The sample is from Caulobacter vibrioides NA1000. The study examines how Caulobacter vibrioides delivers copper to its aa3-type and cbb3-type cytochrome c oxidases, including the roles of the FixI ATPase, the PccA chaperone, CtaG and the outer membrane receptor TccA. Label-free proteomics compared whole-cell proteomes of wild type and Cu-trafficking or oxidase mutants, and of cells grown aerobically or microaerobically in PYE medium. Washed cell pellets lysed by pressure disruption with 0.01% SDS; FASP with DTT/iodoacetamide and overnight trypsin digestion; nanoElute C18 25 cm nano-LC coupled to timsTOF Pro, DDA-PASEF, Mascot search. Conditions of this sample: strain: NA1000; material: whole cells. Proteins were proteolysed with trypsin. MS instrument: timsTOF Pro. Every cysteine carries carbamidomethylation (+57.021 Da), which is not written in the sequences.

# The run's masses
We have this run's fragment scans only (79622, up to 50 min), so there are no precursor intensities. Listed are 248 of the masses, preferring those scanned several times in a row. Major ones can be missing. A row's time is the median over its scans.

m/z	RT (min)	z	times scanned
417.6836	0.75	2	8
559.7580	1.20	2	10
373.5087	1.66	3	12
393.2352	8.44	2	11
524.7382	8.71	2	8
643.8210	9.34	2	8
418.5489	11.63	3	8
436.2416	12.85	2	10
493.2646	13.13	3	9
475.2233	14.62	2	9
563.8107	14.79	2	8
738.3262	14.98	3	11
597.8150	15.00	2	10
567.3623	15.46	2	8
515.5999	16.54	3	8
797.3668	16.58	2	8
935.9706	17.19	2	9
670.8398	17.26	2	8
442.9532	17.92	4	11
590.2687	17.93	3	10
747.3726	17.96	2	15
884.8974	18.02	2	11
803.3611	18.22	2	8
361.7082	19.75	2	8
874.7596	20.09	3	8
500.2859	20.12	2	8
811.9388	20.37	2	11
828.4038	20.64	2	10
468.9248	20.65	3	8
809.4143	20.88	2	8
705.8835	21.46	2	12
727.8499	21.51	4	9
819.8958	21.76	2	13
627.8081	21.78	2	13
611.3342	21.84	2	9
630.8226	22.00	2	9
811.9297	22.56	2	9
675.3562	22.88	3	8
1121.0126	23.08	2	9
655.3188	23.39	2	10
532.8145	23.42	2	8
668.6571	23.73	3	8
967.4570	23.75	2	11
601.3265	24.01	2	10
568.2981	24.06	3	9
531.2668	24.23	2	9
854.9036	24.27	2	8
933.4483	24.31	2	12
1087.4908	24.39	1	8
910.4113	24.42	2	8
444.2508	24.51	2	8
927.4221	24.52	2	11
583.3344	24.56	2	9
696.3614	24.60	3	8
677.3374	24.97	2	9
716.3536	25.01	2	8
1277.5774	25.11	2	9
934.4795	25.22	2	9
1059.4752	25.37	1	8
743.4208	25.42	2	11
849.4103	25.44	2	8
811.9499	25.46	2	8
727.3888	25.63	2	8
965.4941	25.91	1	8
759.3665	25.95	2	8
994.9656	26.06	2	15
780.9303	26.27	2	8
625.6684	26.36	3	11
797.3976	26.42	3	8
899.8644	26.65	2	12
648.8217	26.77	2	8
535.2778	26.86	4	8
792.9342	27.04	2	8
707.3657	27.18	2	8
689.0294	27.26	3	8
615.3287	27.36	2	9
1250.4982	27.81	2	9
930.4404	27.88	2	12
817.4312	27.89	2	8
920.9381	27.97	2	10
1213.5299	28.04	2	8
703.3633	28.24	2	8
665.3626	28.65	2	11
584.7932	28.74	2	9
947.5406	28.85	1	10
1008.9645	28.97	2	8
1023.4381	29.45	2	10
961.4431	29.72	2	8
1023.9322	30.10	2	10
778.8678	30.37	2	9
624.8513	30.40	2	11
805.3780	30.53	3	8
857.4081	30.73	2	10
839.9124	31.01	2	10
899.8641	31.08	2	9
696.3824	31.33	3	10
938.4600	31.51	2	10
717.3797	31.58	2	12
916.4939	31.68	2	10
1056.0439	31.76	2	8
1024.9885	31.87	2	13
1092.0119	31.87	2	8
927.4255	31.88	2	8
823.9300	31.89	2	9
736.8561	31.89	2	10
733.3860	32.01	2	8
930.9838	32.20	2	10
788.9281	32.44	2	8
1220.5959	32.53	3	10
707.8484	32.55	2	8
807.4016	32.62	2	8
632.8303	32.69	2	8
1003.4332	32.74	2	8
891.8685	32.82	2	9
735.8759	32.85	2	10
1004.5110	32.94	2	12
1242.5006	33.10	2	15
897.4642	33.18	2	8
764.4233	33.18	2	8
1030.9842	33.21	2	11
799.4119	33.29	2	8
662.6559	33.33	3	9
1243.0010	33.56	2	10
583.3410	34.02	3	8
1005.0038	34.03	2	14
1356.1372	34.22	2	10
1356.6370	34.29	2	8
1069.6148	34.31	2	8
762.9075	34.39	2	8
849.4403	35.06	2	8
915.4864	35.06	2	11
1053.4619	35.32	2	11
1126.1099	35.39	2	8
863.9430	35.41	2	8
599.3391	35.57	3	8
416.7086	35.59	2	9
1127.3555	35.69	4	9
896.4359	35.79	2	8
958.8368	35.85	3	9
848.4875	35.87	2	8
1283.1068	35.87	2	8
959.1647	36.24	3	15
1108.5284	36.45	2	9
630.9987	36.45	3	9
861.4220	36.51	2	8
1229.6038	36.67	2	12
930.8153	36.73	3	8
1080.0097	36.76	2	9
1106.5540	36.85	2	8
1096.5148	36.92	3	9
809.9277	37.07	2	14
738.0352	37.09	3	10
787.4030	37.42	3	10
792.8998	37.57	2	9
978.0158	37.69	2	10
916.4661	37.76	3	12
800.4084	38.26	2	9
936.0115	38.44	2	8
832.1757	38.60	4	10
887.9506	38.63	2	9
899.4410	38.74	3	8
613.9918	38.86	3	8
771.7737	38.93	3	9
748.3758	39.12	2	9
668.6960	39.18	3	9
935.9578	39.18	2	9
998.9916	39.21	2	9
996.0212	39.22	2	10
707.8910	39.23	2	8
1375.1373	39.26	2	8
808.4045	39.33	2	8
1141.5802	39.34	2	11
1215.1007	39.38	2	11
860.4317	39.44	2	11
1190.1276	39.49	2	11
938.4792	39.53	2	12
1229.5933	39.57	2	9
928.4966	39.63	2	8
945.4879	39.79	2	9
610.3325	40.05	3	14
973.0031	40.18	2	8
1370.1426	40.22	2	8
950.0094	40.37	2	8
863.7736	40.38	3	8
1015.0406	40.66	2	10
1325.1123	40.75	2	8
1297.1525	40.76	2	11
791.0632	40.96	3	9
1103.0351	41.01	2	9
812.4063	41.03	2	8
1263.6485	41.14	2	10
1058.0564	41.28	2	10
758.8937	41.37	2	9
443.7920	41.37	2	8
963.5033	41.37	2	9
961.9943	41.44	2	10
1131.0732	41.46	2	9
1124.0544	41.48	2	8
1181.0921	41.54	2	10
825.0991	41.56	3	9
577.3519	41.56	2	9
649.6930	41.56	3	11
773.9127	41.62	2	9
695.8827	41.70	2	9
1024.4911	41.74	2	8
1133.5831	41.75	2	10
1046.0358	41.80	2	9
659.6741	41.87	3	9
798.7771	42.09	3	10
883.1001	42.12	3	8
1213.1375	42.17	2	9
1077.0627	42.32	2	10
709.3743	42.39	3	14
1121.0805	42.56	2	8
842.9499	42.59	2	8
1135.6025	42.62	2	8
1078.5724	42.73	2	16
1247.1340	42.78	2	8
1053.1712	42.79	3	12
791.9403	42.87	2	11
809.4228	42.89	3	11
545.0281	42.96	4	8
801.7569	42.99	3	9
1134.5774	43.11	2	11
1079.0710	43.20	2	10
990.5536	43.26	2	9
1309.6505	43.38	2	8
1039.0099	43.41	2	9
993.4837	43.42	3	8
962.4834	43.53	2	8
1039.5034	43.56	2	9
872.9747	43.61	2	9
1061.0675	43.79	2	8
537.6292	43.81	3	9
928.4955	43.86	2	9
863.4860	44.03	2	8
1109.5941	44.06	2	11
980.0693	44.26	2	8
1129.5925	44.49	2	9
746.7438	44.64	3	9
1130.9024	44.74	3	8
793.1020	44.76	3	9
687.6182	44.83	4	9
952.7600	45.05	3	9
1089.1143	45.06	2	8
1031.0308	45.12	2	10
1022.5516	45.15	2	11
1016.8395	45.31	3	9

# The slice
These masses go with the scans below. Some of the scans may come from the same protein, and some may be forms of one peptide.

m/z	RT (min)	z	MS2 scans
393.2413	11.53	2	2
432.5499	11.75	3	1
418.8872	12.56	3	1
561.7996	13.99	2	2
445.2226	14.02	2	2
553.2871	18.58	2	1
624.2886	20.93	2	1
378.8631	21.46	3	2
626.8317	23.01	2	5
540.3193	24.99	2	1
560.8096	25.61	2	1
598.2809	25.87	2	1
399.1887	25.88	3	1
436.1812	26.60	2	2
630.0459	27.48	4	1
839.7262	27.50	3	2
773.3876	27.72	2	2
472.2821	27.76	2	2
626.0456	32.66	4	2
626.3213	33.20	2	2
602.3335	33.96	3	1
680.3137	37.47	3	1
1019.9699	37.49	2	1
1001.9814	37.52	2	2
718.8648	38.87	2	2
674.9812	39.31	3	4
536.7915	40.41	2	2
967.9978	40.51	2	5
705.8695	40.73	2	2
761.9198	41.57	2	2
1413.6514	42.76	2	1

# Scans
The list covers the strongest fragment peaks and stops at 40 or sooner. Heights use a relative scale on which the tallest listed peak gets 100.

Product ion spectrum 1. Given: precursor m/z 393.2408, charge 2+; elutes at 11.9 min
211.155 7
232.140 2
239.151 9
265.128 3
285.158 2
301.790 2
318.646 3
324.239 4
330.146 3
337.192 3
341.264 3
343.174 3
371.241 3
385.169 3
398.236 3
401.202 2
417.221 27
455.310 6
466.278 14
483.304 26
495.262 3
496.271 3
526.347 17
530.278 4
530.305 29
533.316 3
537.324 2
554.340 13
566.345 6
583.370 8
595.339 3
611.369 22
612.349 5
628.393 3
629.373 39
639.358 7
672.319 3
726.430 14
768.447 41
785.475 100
Peak labels: 239.151 [b2-NH3] | 341.264 [a3] | 343.174 [y3-NH3] | 417.221 [y4] | 455.310 [a5] | 466.278 [b5-NH3] | 483.304 [b5] | 530.305 [y5] | 583.370 [a6] | 611.369 [b6] | 612.349 [y6-NH3] | 629.373 [y6] | 785.475 [parent]
Call: RVLGGQR
ID confidence: 99%
Not ruled out: none in contention
Source protein: NADP+-dependent gamma-glutamyl-gamma-aminobutyraldehyde dehydrogenase (CCNA_03243, A0A0H3CB65)

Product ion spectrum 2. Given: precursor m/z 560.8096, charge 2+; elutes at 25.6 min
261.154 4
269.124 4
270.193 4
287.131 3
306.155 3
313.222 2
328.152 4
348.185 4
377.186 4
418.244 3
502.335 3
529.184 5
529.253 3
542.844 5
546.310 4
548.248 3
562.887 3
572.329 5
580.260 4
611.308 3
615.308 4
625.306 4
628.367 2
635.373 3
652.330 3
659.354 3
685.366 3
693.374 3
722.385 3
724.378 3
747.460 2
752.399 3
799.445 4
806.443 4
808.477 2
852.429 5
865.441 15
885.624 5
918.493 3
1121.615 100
Peak labels: 270.193 [b2] | 418.244 [y3-NH3] | 615.308 [b5] | 722.385 [y6] | 799.445 [b7]
Call: LRESEALFR
ID confidence: 90%
Not ruled out: none in contention
Source protein: histidine kinase (CCNA_03143, A0A0H3CBI6)

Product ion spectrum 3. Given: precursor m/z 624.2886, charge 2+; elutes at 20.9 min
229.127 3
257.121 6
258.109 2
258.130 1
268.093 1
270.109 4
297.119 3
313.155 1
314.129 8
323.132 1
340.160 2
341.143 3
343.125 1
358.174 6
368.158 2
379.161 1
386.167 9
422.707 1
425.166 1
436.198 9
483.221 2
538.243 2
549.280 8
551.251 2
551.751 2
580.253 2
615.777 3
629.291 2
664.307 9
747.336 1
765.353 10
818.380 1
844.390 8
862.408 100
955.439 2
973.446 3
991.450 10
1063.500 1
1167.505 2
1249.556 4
Peak labels: 229.127 [a4] | 257.121 [b4] | 258.109 [internal GAE] | 358.174 [a5] | 368.158 [b5-H2O] | 386.167 [b5] | 422.707 [y7-H2O^2] | 436.198 [y3] | 483.221 [b6] | 549.280 [y4] | 551.251 [y10-H2O^2] | 551.751 [y10-NH3^2] | 580.253 [y11-NH3^2] | 615.777 [parent-NH3^2] | 664.307 [y5] | 765.353 [y6] | 844.390 [y7-H2O] | 862.408 [y7] | 973.446 [y8-H2O] | 991.450 [y8]
Call: AGGAEPTDLTCR
ID confidence: 99%
Not ruled out: none in contention
Source protein: Aminobutyraldehyde dehydrogenase (CCNA_03278, A0A0H3CB81)

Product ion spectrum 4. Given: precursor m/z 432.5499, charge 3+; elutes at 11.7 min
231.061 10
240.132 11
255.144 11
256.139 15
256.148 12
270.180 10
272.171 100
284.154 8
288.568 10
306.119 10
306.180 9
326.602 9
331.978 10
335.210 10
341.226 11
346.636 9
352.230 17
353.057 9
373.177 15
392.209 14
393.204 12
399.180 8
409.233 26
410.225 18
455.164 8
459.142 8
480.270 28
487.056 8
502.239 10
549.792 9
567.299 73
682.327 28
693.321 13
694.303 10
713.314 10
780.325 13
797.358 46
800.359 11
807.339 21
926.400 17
Peak labels: 231.061 [internal DD] | 240.132 [b2-NH3] | 255.144 [y2-NH3] | 272.171 [y2] | 284.154 [y5^2] | 352.230 [b3-H2O] | 392.209 [y3-NH3] | 399.180 [y7^2] | 409.233 [y3] | 480.270 [y4] | 567.299 [y5] | 682.327 [y6] | 780.325 [y7-NH3] | 797.358 [y7] | 926.400 [y8]
Call: QKLEDDSAHPR
ID confidence: 99%
Not ruled out: none in contention
Source protein: Two-component response regulator kdpE (kdpE, A0A0H3C8M3)

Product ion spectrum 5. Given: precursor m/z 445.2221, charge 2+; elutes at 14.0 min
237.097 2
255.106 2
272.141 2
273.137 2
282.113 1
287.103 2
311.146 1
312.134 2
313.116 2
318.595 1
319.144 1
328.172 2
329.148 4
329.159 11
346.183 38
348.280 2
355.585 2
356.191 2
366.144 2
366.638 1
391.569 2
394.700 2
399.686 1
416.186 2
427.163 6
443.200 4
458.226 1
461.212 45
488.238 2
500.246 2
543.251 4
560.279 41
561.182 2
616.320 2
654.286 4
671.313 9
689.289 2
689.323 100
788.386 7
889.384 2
Peak labels: 328.172 [y3-H2O] | 329.159 [y3-NH3] | 346.183 [y3] | 394.700 [y7^2] | 443.200 [y4-H2O] | 461.212 [y4] | 543.251 [y5-NH3] | 560.279 [y5] | 671.313 [y6-H2O] | 689.323 [y6] | 788.386 [y7]
Call: TVEVN[+0.9840]GNR
ID confidence: 99%
Not ruled out: none in contention
Source protein: Cell cycle transcriptional regulator CtrA (ctrA, B8H358)

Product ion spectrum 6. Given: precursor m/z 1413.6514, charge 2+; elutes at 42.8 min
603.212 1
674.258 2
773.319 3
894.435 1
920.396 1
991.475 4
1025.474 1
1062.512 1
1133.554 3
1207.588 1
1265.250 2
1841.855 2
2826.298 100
Peak labels: 603.212 [b6] | 674.258 [b7] | 773.319 [b8] | 894.435 [y8] | 920.396 [b9] | 991.475 [y9] | 1062.512 [y10] | 1133.554 [y11] | 2826.298 [parent]
Call: NDMGGQAVFGPDLEYVAAPDYSVDPAK
ID confidence: 90%
Not ruled out: none in contention
Source protein: Aminobutyraldehyde dehydrogenase (CCNA_03278, A0A0H3CB81)

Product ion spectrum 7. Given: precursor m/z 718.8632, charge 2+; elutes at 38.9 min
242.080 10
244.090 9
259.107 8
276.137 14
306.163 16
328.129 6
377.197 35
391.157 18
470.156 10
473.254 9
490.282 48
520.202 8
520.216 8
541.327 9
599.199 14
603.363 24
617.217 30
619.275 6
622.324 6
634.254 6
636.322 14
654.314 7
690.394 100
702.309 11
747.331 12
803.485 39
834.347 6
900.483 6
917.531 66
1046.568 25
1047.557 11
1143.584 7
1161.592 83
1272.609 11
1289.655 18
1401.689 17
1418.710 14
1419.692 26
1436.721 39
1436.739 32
Peak labels: 259.107 [b2-NH3] | 276.137 [b2] | 306.163 [y2] | 377.197 [y3] | 391.157 [b3] | 473.254 [y4-NH3] | 490.282 [y4] | 520.202 [b4] | 603.363 [y5] | 617.217 [b5-NH3] | 634.254 [b5] | 636.322 [y11-H2O^2] | 690.394 [y6] | 747.331 [b6] | 803.485 [y7] | 834.347 [b7] | 900.483 [y8-NH3] | 917.531 [y8] | 1046.568 [y9] | 1143.584 [y10-H2O] | 1161.592 [y10] | 1272.609 [y11-NH3] | 1289.655 [y11] | 1436.721 [parent]
Call: FQDENLSLIAMR
ID confidence: 99%
Not ruled out: none in contention
Source protein: Esterase lipase family protein (CCNA_00037, A0A0H3C2K6)

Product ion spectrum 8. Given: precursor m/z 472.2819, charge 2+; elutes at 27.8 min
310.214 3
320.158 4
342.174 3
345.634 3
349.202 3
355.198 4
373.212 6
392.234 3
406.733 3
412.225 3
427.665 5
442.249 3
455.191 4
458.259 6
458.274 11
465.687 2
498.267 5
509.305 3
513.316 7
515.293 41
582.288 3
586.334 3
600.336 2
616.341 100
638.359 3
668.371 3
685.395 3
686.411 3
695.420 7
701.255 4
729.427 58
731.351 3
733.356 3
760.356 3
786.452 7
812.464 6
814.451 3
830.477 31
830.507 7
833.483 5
Peak labels: 310.214 [b3-H2O] | 406.733 [y8-H2O^2] | 458.274 [y4] | 498.267 [y5-NH3] | 515.293 [y5] | 616.341 [y6] | 729.427 [y7] | 812.464 [y8-H2O] | 830.477 [y8]
Call: ITITGPSVR
ID confidence: 99%
Not ruled out: none in contention
Source protein: histidine kinase (CCNA_03143, A0A0H3CBI6)

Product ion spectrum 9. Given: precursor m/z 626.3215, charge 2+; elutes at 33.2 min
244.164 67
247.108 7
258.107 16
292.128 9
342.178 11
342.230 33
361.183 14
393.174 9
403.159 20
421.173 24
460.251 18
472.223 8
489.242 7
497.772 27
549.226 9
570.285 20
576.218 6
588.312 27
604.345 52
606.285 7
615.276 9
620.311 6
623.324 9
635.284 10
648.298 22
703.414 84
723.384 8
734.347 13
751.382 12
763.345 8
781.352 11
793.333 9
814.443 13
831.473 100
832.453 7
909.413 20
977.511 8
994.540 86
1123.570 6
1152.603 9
Peak labels: 244.164 [y2] | 258.107 [b3] | 292.128 [internal YQ] | 342.178 [internal QVN] | 393.174 [a4] | 403.159 [b4-H2O] | 421.173 [b4] | 489.242 [internal QVNF] | 497.772 [y8^2] | 549.226 [b5] | 604.345 [y5] | 648.298 [b6] | 703.414 [y6] | 814.443 [y7-NH3] | 831.473 [y7] | 909.413 [b8] | 977.511 [y8-NH3] | 994.540 [y8] | 1123.570 [y9]
Call: GAEYQVNFVPK
ID confidence: 99%
Not ruled out: none in contention
Source protein: Nitrogen regulatory protein P-II (glnK, A0A0H3C7U8)

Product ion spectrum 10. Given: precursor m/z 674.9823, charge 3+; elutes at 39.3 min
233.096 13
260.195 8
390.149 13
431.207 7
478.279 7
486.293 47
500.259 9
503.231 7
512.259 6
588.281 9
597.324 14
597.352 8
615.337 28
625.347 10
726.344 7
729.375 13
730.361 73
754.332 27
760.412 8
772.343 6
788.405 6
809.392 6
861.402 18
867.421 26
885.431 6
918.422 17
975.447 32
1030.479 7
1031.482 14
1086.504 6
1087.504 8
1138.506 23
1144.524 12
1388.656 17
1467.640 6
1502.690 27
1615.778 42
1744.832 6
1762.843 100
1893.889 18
Peak labels: 233.096 [a2] | 260.195 [y2] | 390.149 [b3-H2O] | 431.207 [y7^2] | 478.279 [internal LNHL] | 486.293 [y4] | 503.231 [b4-H2O] | 512.259 [internal FLNH] | 597.324 [y5-H2O] | 615.337 [y5] | 730.361 [y6] | 754.332 [b6-H2O] | 772.343 [b6] | 861.402 [y7] | 867.421 [b7-H2O] | 885.431 [b7] | 918.422 [y8] | 975.447 [y9] | 1030.479 [b8-H2O] | 1087.504 [b9-H2O] | 1138.506 [y10] | 1144.524 [b10-H2O] | 1388.656 [y12] | 1502.690 [y13] | 1615.778 [y14] | 1744.832 [y15-H2O] | 1762.843 [y15] | 1893.889 [y16]
Call: EMFLNHLYGGMDEPELK
ID confidence: 99%
Not ruled out: none in contention
Source protein: Cell cycle transcriptional regulator CtrA (ctrA, B8H358)

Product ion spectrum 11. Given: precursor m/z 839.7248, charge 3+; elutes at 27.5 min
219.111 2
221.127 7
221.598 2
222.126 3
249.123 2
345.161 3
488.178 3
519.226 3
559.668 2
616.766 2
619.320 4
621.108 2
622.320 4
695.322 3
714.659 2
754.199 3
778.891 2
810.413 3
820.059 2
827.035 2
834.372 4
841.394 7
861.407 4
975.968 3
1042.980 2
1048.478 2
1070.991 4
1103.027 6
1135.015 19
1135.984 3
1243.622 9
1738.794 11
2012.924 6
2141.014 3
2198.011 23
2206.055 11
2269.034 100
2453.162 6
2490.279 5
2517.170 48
Peak labels: 219.111 [internal FA] | 221.127 [a2] | 249.123 [b2] | 619.320 [y5] | 622.320 [y10^2] | 810.413 [y13^2] | 1070.991 [y18^2] | 1103.027 [y20-CH4SO^2] | 1135.015 [y20^2] | 1243.622 [y10] | 2012.924 [y16] | 2141.014 [y18] | 2198.011 [y19] | 2269.034 [y20]
Call: TFAGGADDYM[+15.9949]TKPFHKDEMIAR
ID confidence: 90%
Not ruled out: none in contention
Source protein: Cell cycle transcriptional regulator CtrA (ctrA, B8H358)

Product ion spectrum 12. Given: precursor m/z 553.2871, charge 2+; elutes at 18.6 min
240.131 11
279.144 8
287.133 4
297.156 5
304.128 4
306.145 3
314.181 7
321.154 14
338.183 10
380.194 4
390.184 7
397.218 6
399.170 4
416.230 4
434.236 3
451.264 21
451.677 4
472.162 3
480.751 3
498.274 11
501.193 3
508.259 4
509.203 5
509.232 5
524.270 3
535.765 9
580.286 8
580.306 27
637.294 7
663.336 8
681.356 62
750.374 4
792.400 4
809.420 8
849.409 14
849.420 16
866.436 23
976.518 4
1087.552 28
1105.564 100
Peak labels: 240.131 [b2] | 279.144 [b3-H2O] | 287.133 [internal GQT] | 297.156 [b3] | 314.181 [internal KGQ] | 321.154 [y2-NH3] | 338.183 [y2] | 434.236 [y3-NH3] | 451.264 [y3] | 508.259 [b5-H2O] | 509.232 [b5-NH3] | 580.306 [y4] | 637.294 [b6-H2O] | 663.336 [y5-H2O] | 681.356 [y5] | 750.374 [b7-H2O] | 792.400 [y6-NH3] | 809.420 [y6] | 849.409 [y7-NH3] | 866.436 [y7] | 976.518 [y8-H2O] | 1105.564 [parent]
Call: [-17.0265]-QKGQTEIYR
ID confidence: 99%
Not ruled out: none in contention
Source protein: Nitrogen regulatory protein P-II (glnK, A0A0H3C7U8)

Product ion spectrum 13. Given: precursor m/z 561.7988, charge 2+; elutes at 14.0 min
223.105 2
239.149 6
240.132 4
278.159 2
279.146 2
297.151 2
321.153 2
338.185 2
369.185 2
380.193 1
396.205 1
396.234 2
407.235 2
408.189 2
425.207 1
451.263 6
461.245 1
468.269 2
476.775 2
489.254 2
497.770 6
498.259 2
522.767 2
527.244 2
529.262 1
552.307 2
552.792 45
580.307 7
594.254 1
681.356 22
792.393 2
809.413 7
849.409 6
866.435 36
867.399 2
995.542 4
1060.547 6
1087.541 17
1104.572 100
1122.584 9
Against scan 12, this peptide measures about 17.02 Da heavier. The peaks in common include scan 12's y2, y3, y4, y5, y6 and y7.
Peak labels: 239.149 [b2-H2O] | 240.132 [b2-NH3] | 297.151 [b3-NH3] | 321.153 [y2-NH3] | 338.185 [y2] | 396.205 [y6-H2O^2] | 425.207 [b4-NH3] | 451.263 [y3] | 489.254 [y8-NH3^2] | 497.770 [y8^2] | 552.792 [parent-H2O^2] | 580.307 [y4] | 681.356 [y5] | 792.393 [y6-NH3] | 809.413 [y6] | 849.409 [y7-NH3] | 866.435 [y7] | 1122.584 [parent]
Call: QKGQTEIYR
ID confidence: 99%
Not ruled out: none in contention
Source protein: Nitrogen regulatory protein P-II (glnK, A0A0H3C7U8)

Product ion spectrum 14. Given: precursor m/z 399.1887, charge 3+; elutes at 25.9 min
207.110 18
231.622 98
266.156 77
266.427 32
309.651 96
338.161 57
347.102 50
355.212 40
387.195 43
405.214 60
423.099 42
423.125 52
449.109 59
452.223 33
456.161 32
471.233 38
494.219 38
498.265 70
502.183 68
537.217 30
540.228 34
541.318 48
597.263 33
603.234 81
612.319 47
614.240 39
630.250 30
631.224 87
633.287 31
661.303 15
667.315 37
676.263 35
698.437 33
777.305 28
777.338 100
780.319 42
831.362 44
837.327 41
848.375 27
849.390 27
Peak labels: 355.212 [y3] | 452.223 [y4-H2O] | 777.338 [y6] | 848.375 [y7]
Call: ALYAFCDAHK
ID confidence: 90%
Not ruled out: none in contention
Source protein: Aminobutyraldehyde dehydrogenase (CCNA_03278, A0A0H3CB81)

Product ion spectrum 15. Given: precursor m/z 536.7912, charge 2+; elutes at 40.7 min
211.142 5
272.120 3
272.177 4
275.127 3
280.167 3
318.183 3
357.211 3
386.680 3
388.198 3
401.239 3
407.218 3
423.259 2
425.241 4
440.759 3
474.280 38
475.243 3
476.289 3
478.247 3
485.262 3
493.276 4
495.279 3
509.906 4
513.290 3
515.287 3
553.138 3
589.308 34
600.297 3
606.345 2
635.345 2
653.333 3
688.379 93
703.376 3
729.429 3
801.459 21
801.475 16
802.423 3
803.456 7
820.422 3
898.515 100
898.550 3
Peak labels: 211.142 [internal PI] | 272.120 [b3] | 401.239 [y6^2] | 425.241 [internal PIVD] | 440.759 [y7-H2O^2] | 474.280 [y3] | 493.276 [y8^2] | 589.308 [y4] | 688.379 [y5] | 801.459 [y6] | 898.515 [y7]
Call: SSPIVDWLR
ID confidence: 99%
Not ruled out: none in contention
Source protein: Esterase lipase family protein (CCNA_00037, A0A0H3C2K6)

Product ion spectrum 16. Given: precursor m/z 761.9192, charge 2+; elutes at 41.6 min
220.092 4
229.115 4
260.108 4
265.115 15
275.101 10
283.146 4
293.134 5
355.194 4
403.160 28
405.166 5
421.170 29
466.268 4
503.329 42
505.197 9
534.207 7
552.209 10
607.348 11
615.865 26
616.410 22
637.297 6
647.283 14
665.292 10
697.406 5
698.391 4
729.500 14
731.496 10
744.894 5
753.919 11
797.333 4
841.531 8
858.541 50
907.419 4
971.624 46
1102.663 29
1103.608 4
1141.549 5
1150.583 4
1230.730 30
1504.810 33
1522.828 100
Peak labels: 260.108 [internal QM] | 265.115 [a2] | 275.101 [b2-H2O] | 403.160 [b3-H2O] | 421.170 [b3] | 503.329 [y4] | 534.207 [b4-H2O] | 552.209 [b4] | 607.348 [y10-NH3^2] | 615.865 [y10^2] | 616.410 [y5] | 637.297 [a5] | 647.283 [b5-H2O] | 665.292 [b5] | 697.406 [y11^2] | 729.500 [y6] | 858.541 [y7] | 907.419 [b7] | 971.624 [y8] | 1102.663 [y9] | 1230.730 [y10] | 1522.828 [parent]
Call: EYQMLELLSLRK
ID confidence: 99%
Not ruled out: none in contention
Source protein: Cell cycle transcriptional regulator CtrA (ctrA, B8H358)

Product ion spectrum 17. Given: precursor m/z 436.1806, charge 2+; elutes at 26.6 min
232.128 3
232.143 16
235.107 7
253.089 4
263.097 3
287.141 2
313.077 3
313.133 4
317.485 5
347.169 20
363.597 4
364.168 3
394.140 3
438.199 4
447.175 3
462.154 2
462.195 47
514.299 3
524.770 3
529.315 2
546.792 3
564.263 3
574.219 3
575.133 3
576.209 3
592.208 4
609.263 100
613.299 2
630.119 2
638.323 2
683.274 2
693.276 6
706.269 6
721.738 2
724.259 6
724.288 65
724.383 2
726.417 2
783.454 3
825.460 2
Peak labels: 232.143 [y2] | 235.107 [a2] | 263.097 [b2] | 347.169 [y3] | 462.195 [y4] | 609.263 [y5] | 706.269 [y6-H2O] | 724.288 [y6]
Call: FDFDDGR
ID confidence: 99%
Not ruled out: none in contention
Source protein: Esterase lipase family protein (CCNA_00037, A0A0H3C2K6)

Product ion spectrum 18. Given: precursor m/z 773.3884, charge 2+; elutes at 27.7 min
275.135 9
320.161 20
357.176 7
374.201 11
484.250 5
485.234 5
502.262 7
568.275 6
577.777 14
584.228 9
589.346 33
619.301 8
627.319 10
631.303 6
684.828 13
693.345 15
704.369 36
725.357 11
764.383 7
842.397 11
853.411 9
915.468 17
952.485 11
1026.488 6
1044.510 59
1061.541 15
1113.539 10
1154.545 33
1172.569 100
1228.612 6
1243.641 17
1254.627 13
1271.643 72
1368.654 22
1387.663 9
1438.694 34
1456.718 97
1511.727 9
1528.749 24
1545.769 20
Peak labels: 275.135 [y3] | 320.161 [b3] | 357.176 [y4-NH3] | 374.201 [y4] | 485.234 [y5-NH3] | 502.262 [y5] | 568.275 [internal PNEQV] | 577.777 [b10-H2O^2] | 589.346 [b5] | 627.319 [b11-H2O^2] | 631.303 [y6] | 684.828 [b12-NH3^2] | 693.345 [b12^2] | 704.369 [b6] | 764.383 [parent-H2O^2] | 842.397 [y8] | 915.468 [b8] | 1044.510 [b9] | 1172.569 [b10] | 1243.641 [a11] | 1271.643 [b11] | 1368.654 [b12-NH3] | 1438.694 [b13-H2O] | 1456.718 [b13] | 1545.769 [parent]
Call: GYVLRDPNEQVNAA
ID confidence: 99%
Not ruled out: none in contention
Source protein: Cell cycle transcriptional regulator CtrA (ctrA, B8H358)

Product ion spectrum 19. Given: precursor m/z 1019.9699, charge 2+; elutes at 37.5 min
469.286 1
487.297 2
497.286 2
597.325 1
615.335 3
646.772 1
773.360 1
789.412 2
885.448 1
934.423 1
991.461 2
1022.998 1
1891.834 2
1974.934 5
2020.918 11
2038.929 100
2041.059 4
Peak labels: 597.325 [y5-H2O] | 615.335 [y5] | 646.772 [b11-NH3^2] | 934.423 [y8] | 1891.834 [y16-H2O] | 2038.929 [parent]
Call: EMFLNHLYGGM[+15.9949]DEPELK
ID confidence: 50%
Not ruled out: EM[+15.9949]FLNHLYGGMDEPELK (5%); none of these (45%)
Too few site-determining ions to place the modification firmly.
Source protein: Cell cycle transcriptional regulator CtrA (ctrA, B8H358), if the peptide is right

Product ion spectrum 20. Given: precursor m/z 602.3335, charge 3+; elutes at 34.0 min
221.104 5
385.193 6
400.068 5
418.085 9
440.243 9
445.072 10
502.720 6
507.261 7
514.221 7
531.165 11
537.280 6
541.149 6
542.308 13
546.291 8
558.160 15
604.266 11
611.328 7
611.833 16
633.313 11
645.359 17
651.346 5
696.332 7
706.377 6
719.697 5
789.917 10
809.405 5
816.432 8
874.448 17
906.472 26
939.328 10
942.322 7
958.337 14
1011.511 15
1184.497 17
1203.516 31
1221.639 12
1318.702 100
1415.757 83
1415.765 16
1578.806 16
Peak labels: 542.308 [internal PPPIH] | 611.328 [y11^2] | 633.313 [y5] | 651.346 [y12-NH3^2] | 789.917 [y14^2] | 874.448 [y8] | 1011.511 [y9] | 1221.639 [y11] | 1318.702 [y12] | 1415.757 [y13] | 1578.806 [y14]
Call: LIYPPPIHGALGTHYR
ID confidence: 90%
Not ruled out: none in contention
Source protein: Aminobutyraldehyde dehydrogenase (CCNA_03278, A0A0H3CB81)

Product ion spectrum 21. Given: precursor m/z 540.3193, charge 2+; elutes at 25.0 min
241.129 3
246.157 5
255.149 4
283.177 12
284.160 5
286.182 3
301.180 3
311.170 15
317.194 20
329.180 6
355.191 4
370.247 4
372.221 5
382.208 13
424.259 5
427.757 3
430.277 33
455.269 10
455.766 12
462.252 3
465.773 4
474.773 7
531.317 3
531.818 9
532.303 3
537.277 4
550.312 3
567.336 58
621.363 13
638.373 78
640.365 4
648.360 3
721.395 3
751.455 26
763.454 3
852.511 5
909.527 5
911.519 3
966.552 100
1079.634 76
Peak labels: none made
Call: unassigned

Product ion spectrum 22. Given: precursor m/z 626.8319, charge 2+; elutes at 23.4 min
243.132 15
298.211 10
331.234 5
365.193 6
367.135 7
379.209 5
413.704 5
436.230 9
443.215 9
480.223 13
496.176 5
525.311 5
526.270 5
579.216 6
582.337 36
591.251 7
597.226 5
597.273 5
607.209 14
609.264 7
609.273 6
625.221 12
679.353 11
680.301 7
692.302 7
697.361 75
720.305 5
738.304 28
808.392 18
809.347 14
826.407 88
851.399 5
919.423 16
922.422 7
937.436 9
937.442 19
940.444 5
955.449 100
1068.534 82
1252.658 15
Peak labels: 331.234 [y3] | 922.422 [b8] | 1252.658 [parent]
Call: EFNAIYPSLAK
ID confidence: 60%
Not ruled out: none of these (40%)
Source protein: Arylesterase (CA606_05585, A0A290MU35), if the peptide is right

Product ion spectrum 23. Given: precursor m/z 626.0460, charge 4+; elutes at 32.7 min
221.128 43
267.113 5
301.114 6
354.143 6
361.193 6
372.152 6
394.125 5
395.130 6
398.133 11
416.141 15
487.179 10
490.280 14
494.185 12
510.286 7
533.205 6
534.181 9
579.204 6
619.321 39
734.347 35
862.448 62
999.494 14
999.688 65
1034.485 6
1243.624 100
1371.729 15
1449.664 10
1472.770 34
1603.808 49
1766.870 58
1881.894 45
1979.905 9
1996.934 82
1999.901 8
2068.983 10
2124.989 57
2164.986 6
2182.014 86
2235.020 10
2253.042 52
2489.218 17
Relative to scan 11, this peptide measures about 16.00 Da lighter. Shared peaks include that scan's y5 and y10. Moved by the same mass: that scan's y16 to 1996.934, y18 to 2124.989, y19 to 2182.014, y20 to 2253.042.
Peak labels: 221.128 [a2] | 301.114 [internal GGAD] | 361.193 [internal MTK] | 394.125 [internal DDY] | 490.280 [y4] | 510.286 [internal KPFH] | 619.321 [y5] | 734.347 [y6] | 862.448 [y7] | 999.494 [y8] | 1034.485 [y17^2] | 1243.624 [y10] | 1371.729 [y11] | 1472.770 [y12] | 1603.808 [y13] | 1766.870 [y14] | 1881.894 [y15] | 1979.905 [y16-NH3] | 1996.934 [y16] | 2124.989 [y18] | 2164.986 [y19-NH3] | 2182.014 [y19] | 2235.020 [y20-H2O] | 2253.042 [y20]
Call: TFAGGADDYMTKPFHKDEMIAR
ID confidence: 99%
Not ruled out: none in contention
Source protein: Cell cycle transcriptional regulator CtrA (ctrA, B8H358)

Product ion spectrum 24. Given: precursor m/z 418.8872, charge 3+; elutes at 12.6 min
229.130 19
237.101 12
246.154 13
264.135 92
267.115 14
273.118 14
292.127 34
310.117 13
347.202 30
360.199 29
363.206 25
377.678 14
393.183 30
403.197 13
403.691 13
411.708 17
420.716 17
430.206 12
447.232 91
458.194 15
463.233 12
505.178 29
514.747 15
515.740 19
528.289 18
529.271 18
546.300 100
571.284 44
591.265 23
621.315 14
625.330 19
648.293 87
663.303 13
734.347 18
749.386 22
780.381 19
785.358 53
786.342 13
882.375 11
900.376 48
Peak labels: 310.117 [internal DHG] | 347.202 [y3] | 393.183 [y7^2] | 514.747 [y9^2] | 571.284 [y10^2] | 591.265 [y5] | 648.293 [y6] | 785.358 [y7] | 882.375 [y8-H2O] | 900.376 [y8]
Call: LLKDHGEDATR
ID confidence: 99%
Not ruled out: none in contention
Source protein: Zinc metalloprotease (CCNA_00921, A0A0H3C6T5)

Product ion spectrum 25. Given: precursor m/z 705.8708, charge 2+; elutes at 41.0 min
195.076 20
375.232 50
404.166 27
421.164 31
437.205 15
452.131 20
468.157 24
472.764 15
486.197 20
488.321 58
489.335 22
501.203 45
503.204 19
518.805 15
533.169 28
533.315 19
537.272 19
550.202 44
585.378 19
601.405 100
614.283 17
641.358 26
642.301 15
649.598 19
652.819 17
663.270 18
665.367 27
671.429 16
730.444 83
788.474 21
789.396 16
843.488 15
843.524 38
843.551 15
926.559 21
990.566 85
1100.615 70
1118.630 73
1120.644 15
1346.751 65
Relative to scan 16, the neutral mass is about 112.10 Da lighter. The peaks in common include that scan's b3. Moved by the same mass, divided by the ion's charge: that scan's y9 to 990.566 (y8 here), y10 to 1118.630 (y9 here), y11^2 to 641.358 (y10^2 here).
Peak labels: 375.232 [y3] | 421.164 [b3] | 488.321 [y4] | 550.202 [b4-H2O] | 601.405 [y5] | 641.358 [y10^2] | 663.270 [b5-H2O] | 730.444 [y6] | 843.524 [y7] | 990.566 [y8] | 1100.615 [y9-H2O] | 1118.630 [y9]
Call: EYQM[+15.9949]LELLSLR
ID confidence: 99%
Not ruled out: none in contention
Source protein: Cell cycle transcriptional regulator CtrA (ctrA, B8H358)

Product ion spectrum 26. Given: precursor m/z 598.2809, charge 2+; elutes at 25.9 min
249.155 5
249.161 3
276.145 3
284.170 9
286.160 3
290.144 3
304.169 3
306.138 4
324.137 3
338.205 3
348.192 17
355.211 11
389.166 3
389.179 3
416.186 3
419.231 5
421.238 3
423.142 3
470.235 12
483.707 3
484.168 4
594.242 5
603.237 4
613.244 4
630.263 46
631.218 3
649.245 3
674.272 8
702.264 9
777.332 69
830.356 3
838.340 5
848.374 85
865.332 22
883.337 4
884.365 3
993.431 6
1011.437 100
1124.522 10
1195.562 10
The same neutral mass as scan 14, in a different charge state and at about the same time. Shared peaks include that scan's y3, y6 and y7.
Peak labels: 284.170 [y2] | 348.192 [b3] | 355.211 [y3] | 389.166 [y6^2] | 419.231 [b4] | 470.235 [y4] | 613.244 [y5-NH3] | 630.263 [y5] | 777.332 [y6] | 830.356 [y7-H2O] | 848.374 [y7] | 993.431 [y8-H2O] | 1011.437 [y8] | 1124.522 [y9] | 1195.562 [parent]
Call: ALYAFCDAHK
ID confidence: 99%
Not ruled out: none in contention
Source protein: Aminobutyraldehyde dehydrogenase (CCNA_03278, A0A0H3CB81)

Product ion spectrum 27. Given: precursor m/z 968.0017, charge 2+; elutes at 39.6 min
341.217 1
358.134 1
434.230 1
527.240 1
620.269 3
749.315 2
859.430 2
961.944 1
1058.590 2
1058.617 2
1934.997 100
Peak labels: 358.134 [b4] | 620.269 [b6] | 749.315 [b7] | 1058.590 [y10] | 1934.997 [parent]
Call: GANDYVEKPFGVGELLAR
ID confidence: 60%
Not ruled out: none of these (40%)
Source protein: Two-component response regulator kdpE (kdpE, A0A0H3C8M3), if the peptide is right

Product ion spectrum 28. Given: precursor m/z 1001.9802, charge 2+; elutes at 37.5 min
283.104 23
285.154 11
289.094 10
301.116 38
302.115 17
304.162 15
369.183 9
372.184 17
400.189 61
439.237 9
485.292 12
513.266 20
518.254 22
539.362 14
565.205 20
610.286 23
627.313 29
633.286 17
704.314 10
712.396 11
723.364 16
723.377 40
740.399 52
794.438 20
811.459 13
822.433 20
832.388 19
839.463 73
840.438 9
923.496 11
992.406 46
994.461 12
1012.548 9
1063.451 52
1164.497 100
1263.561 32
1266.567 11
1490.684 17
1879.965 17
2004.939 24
Peak labels: 283.104 [b3-H2O] | 285.154 [internal GQV] | 301.116 [b3] | 304.162 [y2] | 400.189 [b4] | 513.266 [b5] | 518.254 [y4] | 610.286 [b6-NH3] | 627.313 [b6] | 633.286 [y5] | 704.314 [y6] | 712.396 [a7] | 723.364 [b7-NH3] | 740.399 [b7] | 822.433 [b8-NH3] | 832.388 [y7] | 839.463 [b8] | 923.496 [b9-NH3] | 992.406 [y8] | 1063.451 [y9] | 1164.497 [y10] | 1263.561 [y11] | 1490.684 [y13]
Call: DGQVLNLVTACQADDVER
ID confidence: 98%
Not ruled out: none in contention
Source protein: NADP+-dependent gamma-glutamyl-gamma-aminobutyraldehyde dehydrogenase (CCNA_03243, A0A0H3CB65)

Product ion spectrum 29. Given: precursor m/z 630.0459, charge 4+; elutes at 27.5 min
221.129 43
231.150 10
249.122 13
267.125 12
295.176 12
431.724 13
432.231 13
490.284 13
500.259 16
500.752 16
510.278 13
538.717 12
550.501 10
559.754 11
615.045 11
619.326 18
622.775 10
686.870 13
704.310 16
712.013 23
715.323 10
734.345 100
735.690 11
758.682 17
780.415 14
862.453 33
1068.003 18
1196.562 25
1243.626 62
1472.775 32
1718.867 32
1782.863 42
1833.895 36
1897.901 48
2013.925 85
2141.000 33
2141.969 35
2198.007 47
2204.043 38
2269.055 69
Same neutral mass as scan 11, in a different charge state and at about the same time. Recurring here: scan 11's b2, y5, y10, y18, y19 and y20.
Peak labels: 221.129 [a2] | 249.122 [b2] | 431.724 [y7^2] | 490.284 [y4] | 500.259 [y8^2] | 619.326 [y5] | 734.345 [y6] | 862.453 [y7] | 1243.626 [y10] | 1472.775 [y12] | 1718.867 [y14-CH4SO] | 1782.863 [y14] | 1833.895 [y15-CH4SO] | 1897.901 [y15] | 2141.000 [y18] | 2198.007 [y19] | 2269.055 [y20]
Call: TFAGGADDYM[+15.9949]TKPFHKDEMIAR
ID confidence: 99%
Not ruled out: none in contention
Source protein: Cell cycle transcriptional regulator CtrA (ctrA, B8H358)

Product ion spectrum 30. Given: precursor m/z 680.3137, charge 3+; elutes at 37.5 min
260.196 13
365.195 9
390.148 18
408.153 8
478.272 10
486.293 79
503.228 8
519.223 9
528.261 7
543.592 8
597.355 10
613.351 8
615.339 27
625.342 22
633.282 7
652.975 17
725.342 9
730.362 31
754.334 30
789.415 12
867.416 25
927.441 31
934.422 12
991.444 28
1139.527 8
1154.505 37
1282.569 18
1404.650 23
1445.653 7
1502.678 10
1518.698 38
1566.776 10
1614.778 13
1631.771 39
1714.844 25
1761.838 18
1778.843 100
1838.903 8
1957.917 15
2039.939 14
Compared with scan 10, this peptide measures about 15.99 Da heavier. Shared peaks include scan 10's y2, y4, y5 and y6. Shifted by that mass: scan 10's y8 to 934.422, y9 to 991.444, y10 to 1154.505, y12 to 1404.650, y13 to 1518.698.
Peak labels: 260.196 [y2] | 365.195 [internal LNH] | 390.148 [b3-H2O] | 408.153 [b3] | 486.293 [y4] | 503.228 [b4-H2O] | 528.261 [internal NHLY] | 615.339 [y5] | 730.362 [y6] | 754.334 [b6-H2O] | 867.416 [b7-H2O] | 927.441 [y9-CH4SO] | 934.422 [y8] | 991.444 [y9] | 1154.505 [y10] | 1404.650 [y12] | 1518.698 [y13] | 1631.771 [y14] | 1714.844 [y15-CH4SO] | 1761.838 [y15-NH3] | 1778.843 [y15]
Call: EMFLNHLYGGM[+15.9949]DEPELK
ID confidence: 99%
Not ruled out: none in contention
Source protein: Cell cycle transcriptional regulator CtrA (ctrA, B8H358)

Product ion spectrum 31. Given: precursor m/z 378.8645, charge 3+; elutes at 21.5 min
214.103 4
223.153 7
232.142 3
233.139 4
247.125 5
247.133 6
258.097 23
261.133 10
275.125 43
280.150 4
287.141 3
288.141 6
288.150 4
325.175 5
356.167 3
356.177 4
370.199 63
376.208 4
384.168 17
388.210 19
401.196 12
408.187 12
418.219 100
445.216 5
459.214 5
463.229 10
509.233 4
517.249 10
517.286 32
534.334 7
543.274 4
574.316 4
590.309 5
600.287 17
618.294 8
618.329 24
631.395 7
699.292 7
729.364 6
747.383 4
Peak labels: 232.142 [y2] | 247.133 [a2] | 275.125 [b2] | 370.199 [b3-H2O] | 388.210 [b3] | 401.196 [y3-NH3] | 418.219 [y3] | 517.249 [b4] | 517.286 [y4] | 600.287 [b5-H2O] | 618.294 [b5] | 618.329 [y5] | 729.364 [y6-H2O] | 747.383 [y6]
Call: HHIETVWGR
ID confidence: 99%
Not ruled out: none in contention
Source protein: Cell cycle transcriptional regulator CtrA (ctrA, B8H358)

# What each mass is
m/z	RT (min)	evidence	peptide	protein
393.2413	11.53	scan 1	RVLGGQR	NADP+-dependent gamma-glutamyl-gamma-aminobutyraldehyde dehydrogenase (A0A0H3CB65)
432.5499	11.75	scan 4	QKLEDDSAHPR	kdpE
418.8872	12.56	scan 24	LLKDHGEDATR	Zinc metalloprotease (A0A0H3C6T5)
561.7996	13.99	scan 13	QKGQTEIYR	glnK
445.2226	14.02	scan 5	TVEVN[+0.9840]GNR	ctrA
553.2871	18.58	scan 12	[-17.0265]-QKGQTEIYR	glnK
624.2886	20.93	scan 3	AGGAEPTDLTCR	Aminobutyraldehyde dehydrogenase (A0A0H3CB81)
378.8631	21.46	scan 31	HHIETVWGR	ctrA
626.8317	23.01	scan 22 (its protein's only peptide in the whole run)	EFNAIYPSLAK (uncertain)	Arylesterase (A0A290MU35), if the peptide is right (rests on one peptide)
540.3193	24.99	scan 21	no label	-
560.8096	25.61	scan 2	LRESEALFR	histidine kinase (A0A0H3CBI6)
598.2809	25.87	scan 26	ALYAFCDAHK	Aminobutyraldehyde dehydrogenase (A0A0H3CB81)
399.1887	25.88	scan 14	ALYAFCDAHK	Aminobutyraldehyde dehydrogenase (A0A0H3CB81)
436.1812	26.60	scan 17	FDFDDGR	Esterase lipase family protein (A0A0H3C2K6)
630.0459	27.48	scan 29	TFAGGADDYM[+15.9949]TKPFHKDEMIAR	ctrA
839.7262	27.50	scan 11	TFAGGADDYM[+15.9949]TKPFHKDEMIAR	ctrA
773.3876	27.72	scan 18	GYVLRDPNEQVNAA	ctrA
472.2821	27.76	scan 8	ITITGPSVR	histidine kinase (A0A0H3CBI6)
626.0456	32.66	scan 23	TFAGGADDYMTKPFHKDEMIAR	ctrA
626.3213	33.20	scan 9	GAEYQVNFVPK	glnK
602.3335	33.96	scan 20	LIYPPPIHGALGTHYR	Aminobutyraldehyde dehydrogenase (A0A0H3CB81)
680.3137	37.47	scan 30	EMFLNHLYGGM[+15.9949]DEPELK	ctrA
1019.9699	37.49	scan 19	EMFLNHLYGGM[+15.9949]DEPELK (uncertain)	ctrA, if the peptide is right
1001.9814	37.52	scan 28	DGQVLNLVTACQADDVER	NADP+-dependent gamma-glutamyl-gamma-aminobutyraldehyde dehydrogenase (A0A0H3CB65)
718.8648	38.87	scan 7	FQDENLSLIAMR	Esterase lipase family protein (A0A0H3C2K6)
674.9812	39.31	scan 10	EMFLNHLYGGMDEPELK	ctrA
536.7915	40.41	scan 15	SSPIVDWLR	Esterase lipase family protein (A0A0H3C2K6)
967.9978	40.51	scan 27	GANDYVEKPFGVGELLAR (uncertain)	kdpE, if the peptide is right
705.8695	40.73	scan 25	EYQM[+15.9949]LELLSLR	ctrA
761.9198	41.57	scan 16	EYQMLELLSLRK	ctrA
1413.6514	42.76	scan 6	NDMGGQAVFGPDLEYVAAPDYSVDPAK	Aminobutyraldehyde dehydrogenase (A0A0H3CB81)

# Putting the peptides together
- Scans 1 and 28: 2 peptides of NADP+-dependent gamma-glutamyl-gamma-aminobutyraldehyde dehydrogenase (CCNA_03243, A0A0H3CB65). These scans cover residues 45-62 and 368-374 of its 499 residues.
- Scans 2 and 8: 2 peptides of histidine kinase (CCNA_03143, A0A0H3CBI6). These scans cover residues 256-264 and 465-473 of its 589 residues.
- Scans 3, 6, 14, 20 and 26: 4 peptides of Aminobutyraldehyde dehydrogenase (CCNA_03278, A0A0H3CB81). These scans cover residues 74-83, 189-200 and 247-289 of its 372 residues.
- Scans 5, 10, 11, 16, 18, 23, 25, 29, 30 and 31: 7 peptides of Cell cycle transcriptional regulator CtrA (ctrA, B8H358). These scans cover residues 90-111, 140-147, 154-165, 172-188 and 209-231 of its 231 residues. Scan 19 may belong here too.
- Scans 7, 15 and 17: 3 peptides of Esterase lipase family protein (CCNA_00037, A0A0H3C2K6). These scans cover residues 13-19, 100-108 and 176-187 of its 262 residues.
- Scans 9, 12 and 13: 2 peptides of Nitrogen regulatory protein P-II (glnK, A0A0H3C7U8). These scans cover residues 39-58 of its 112 residues.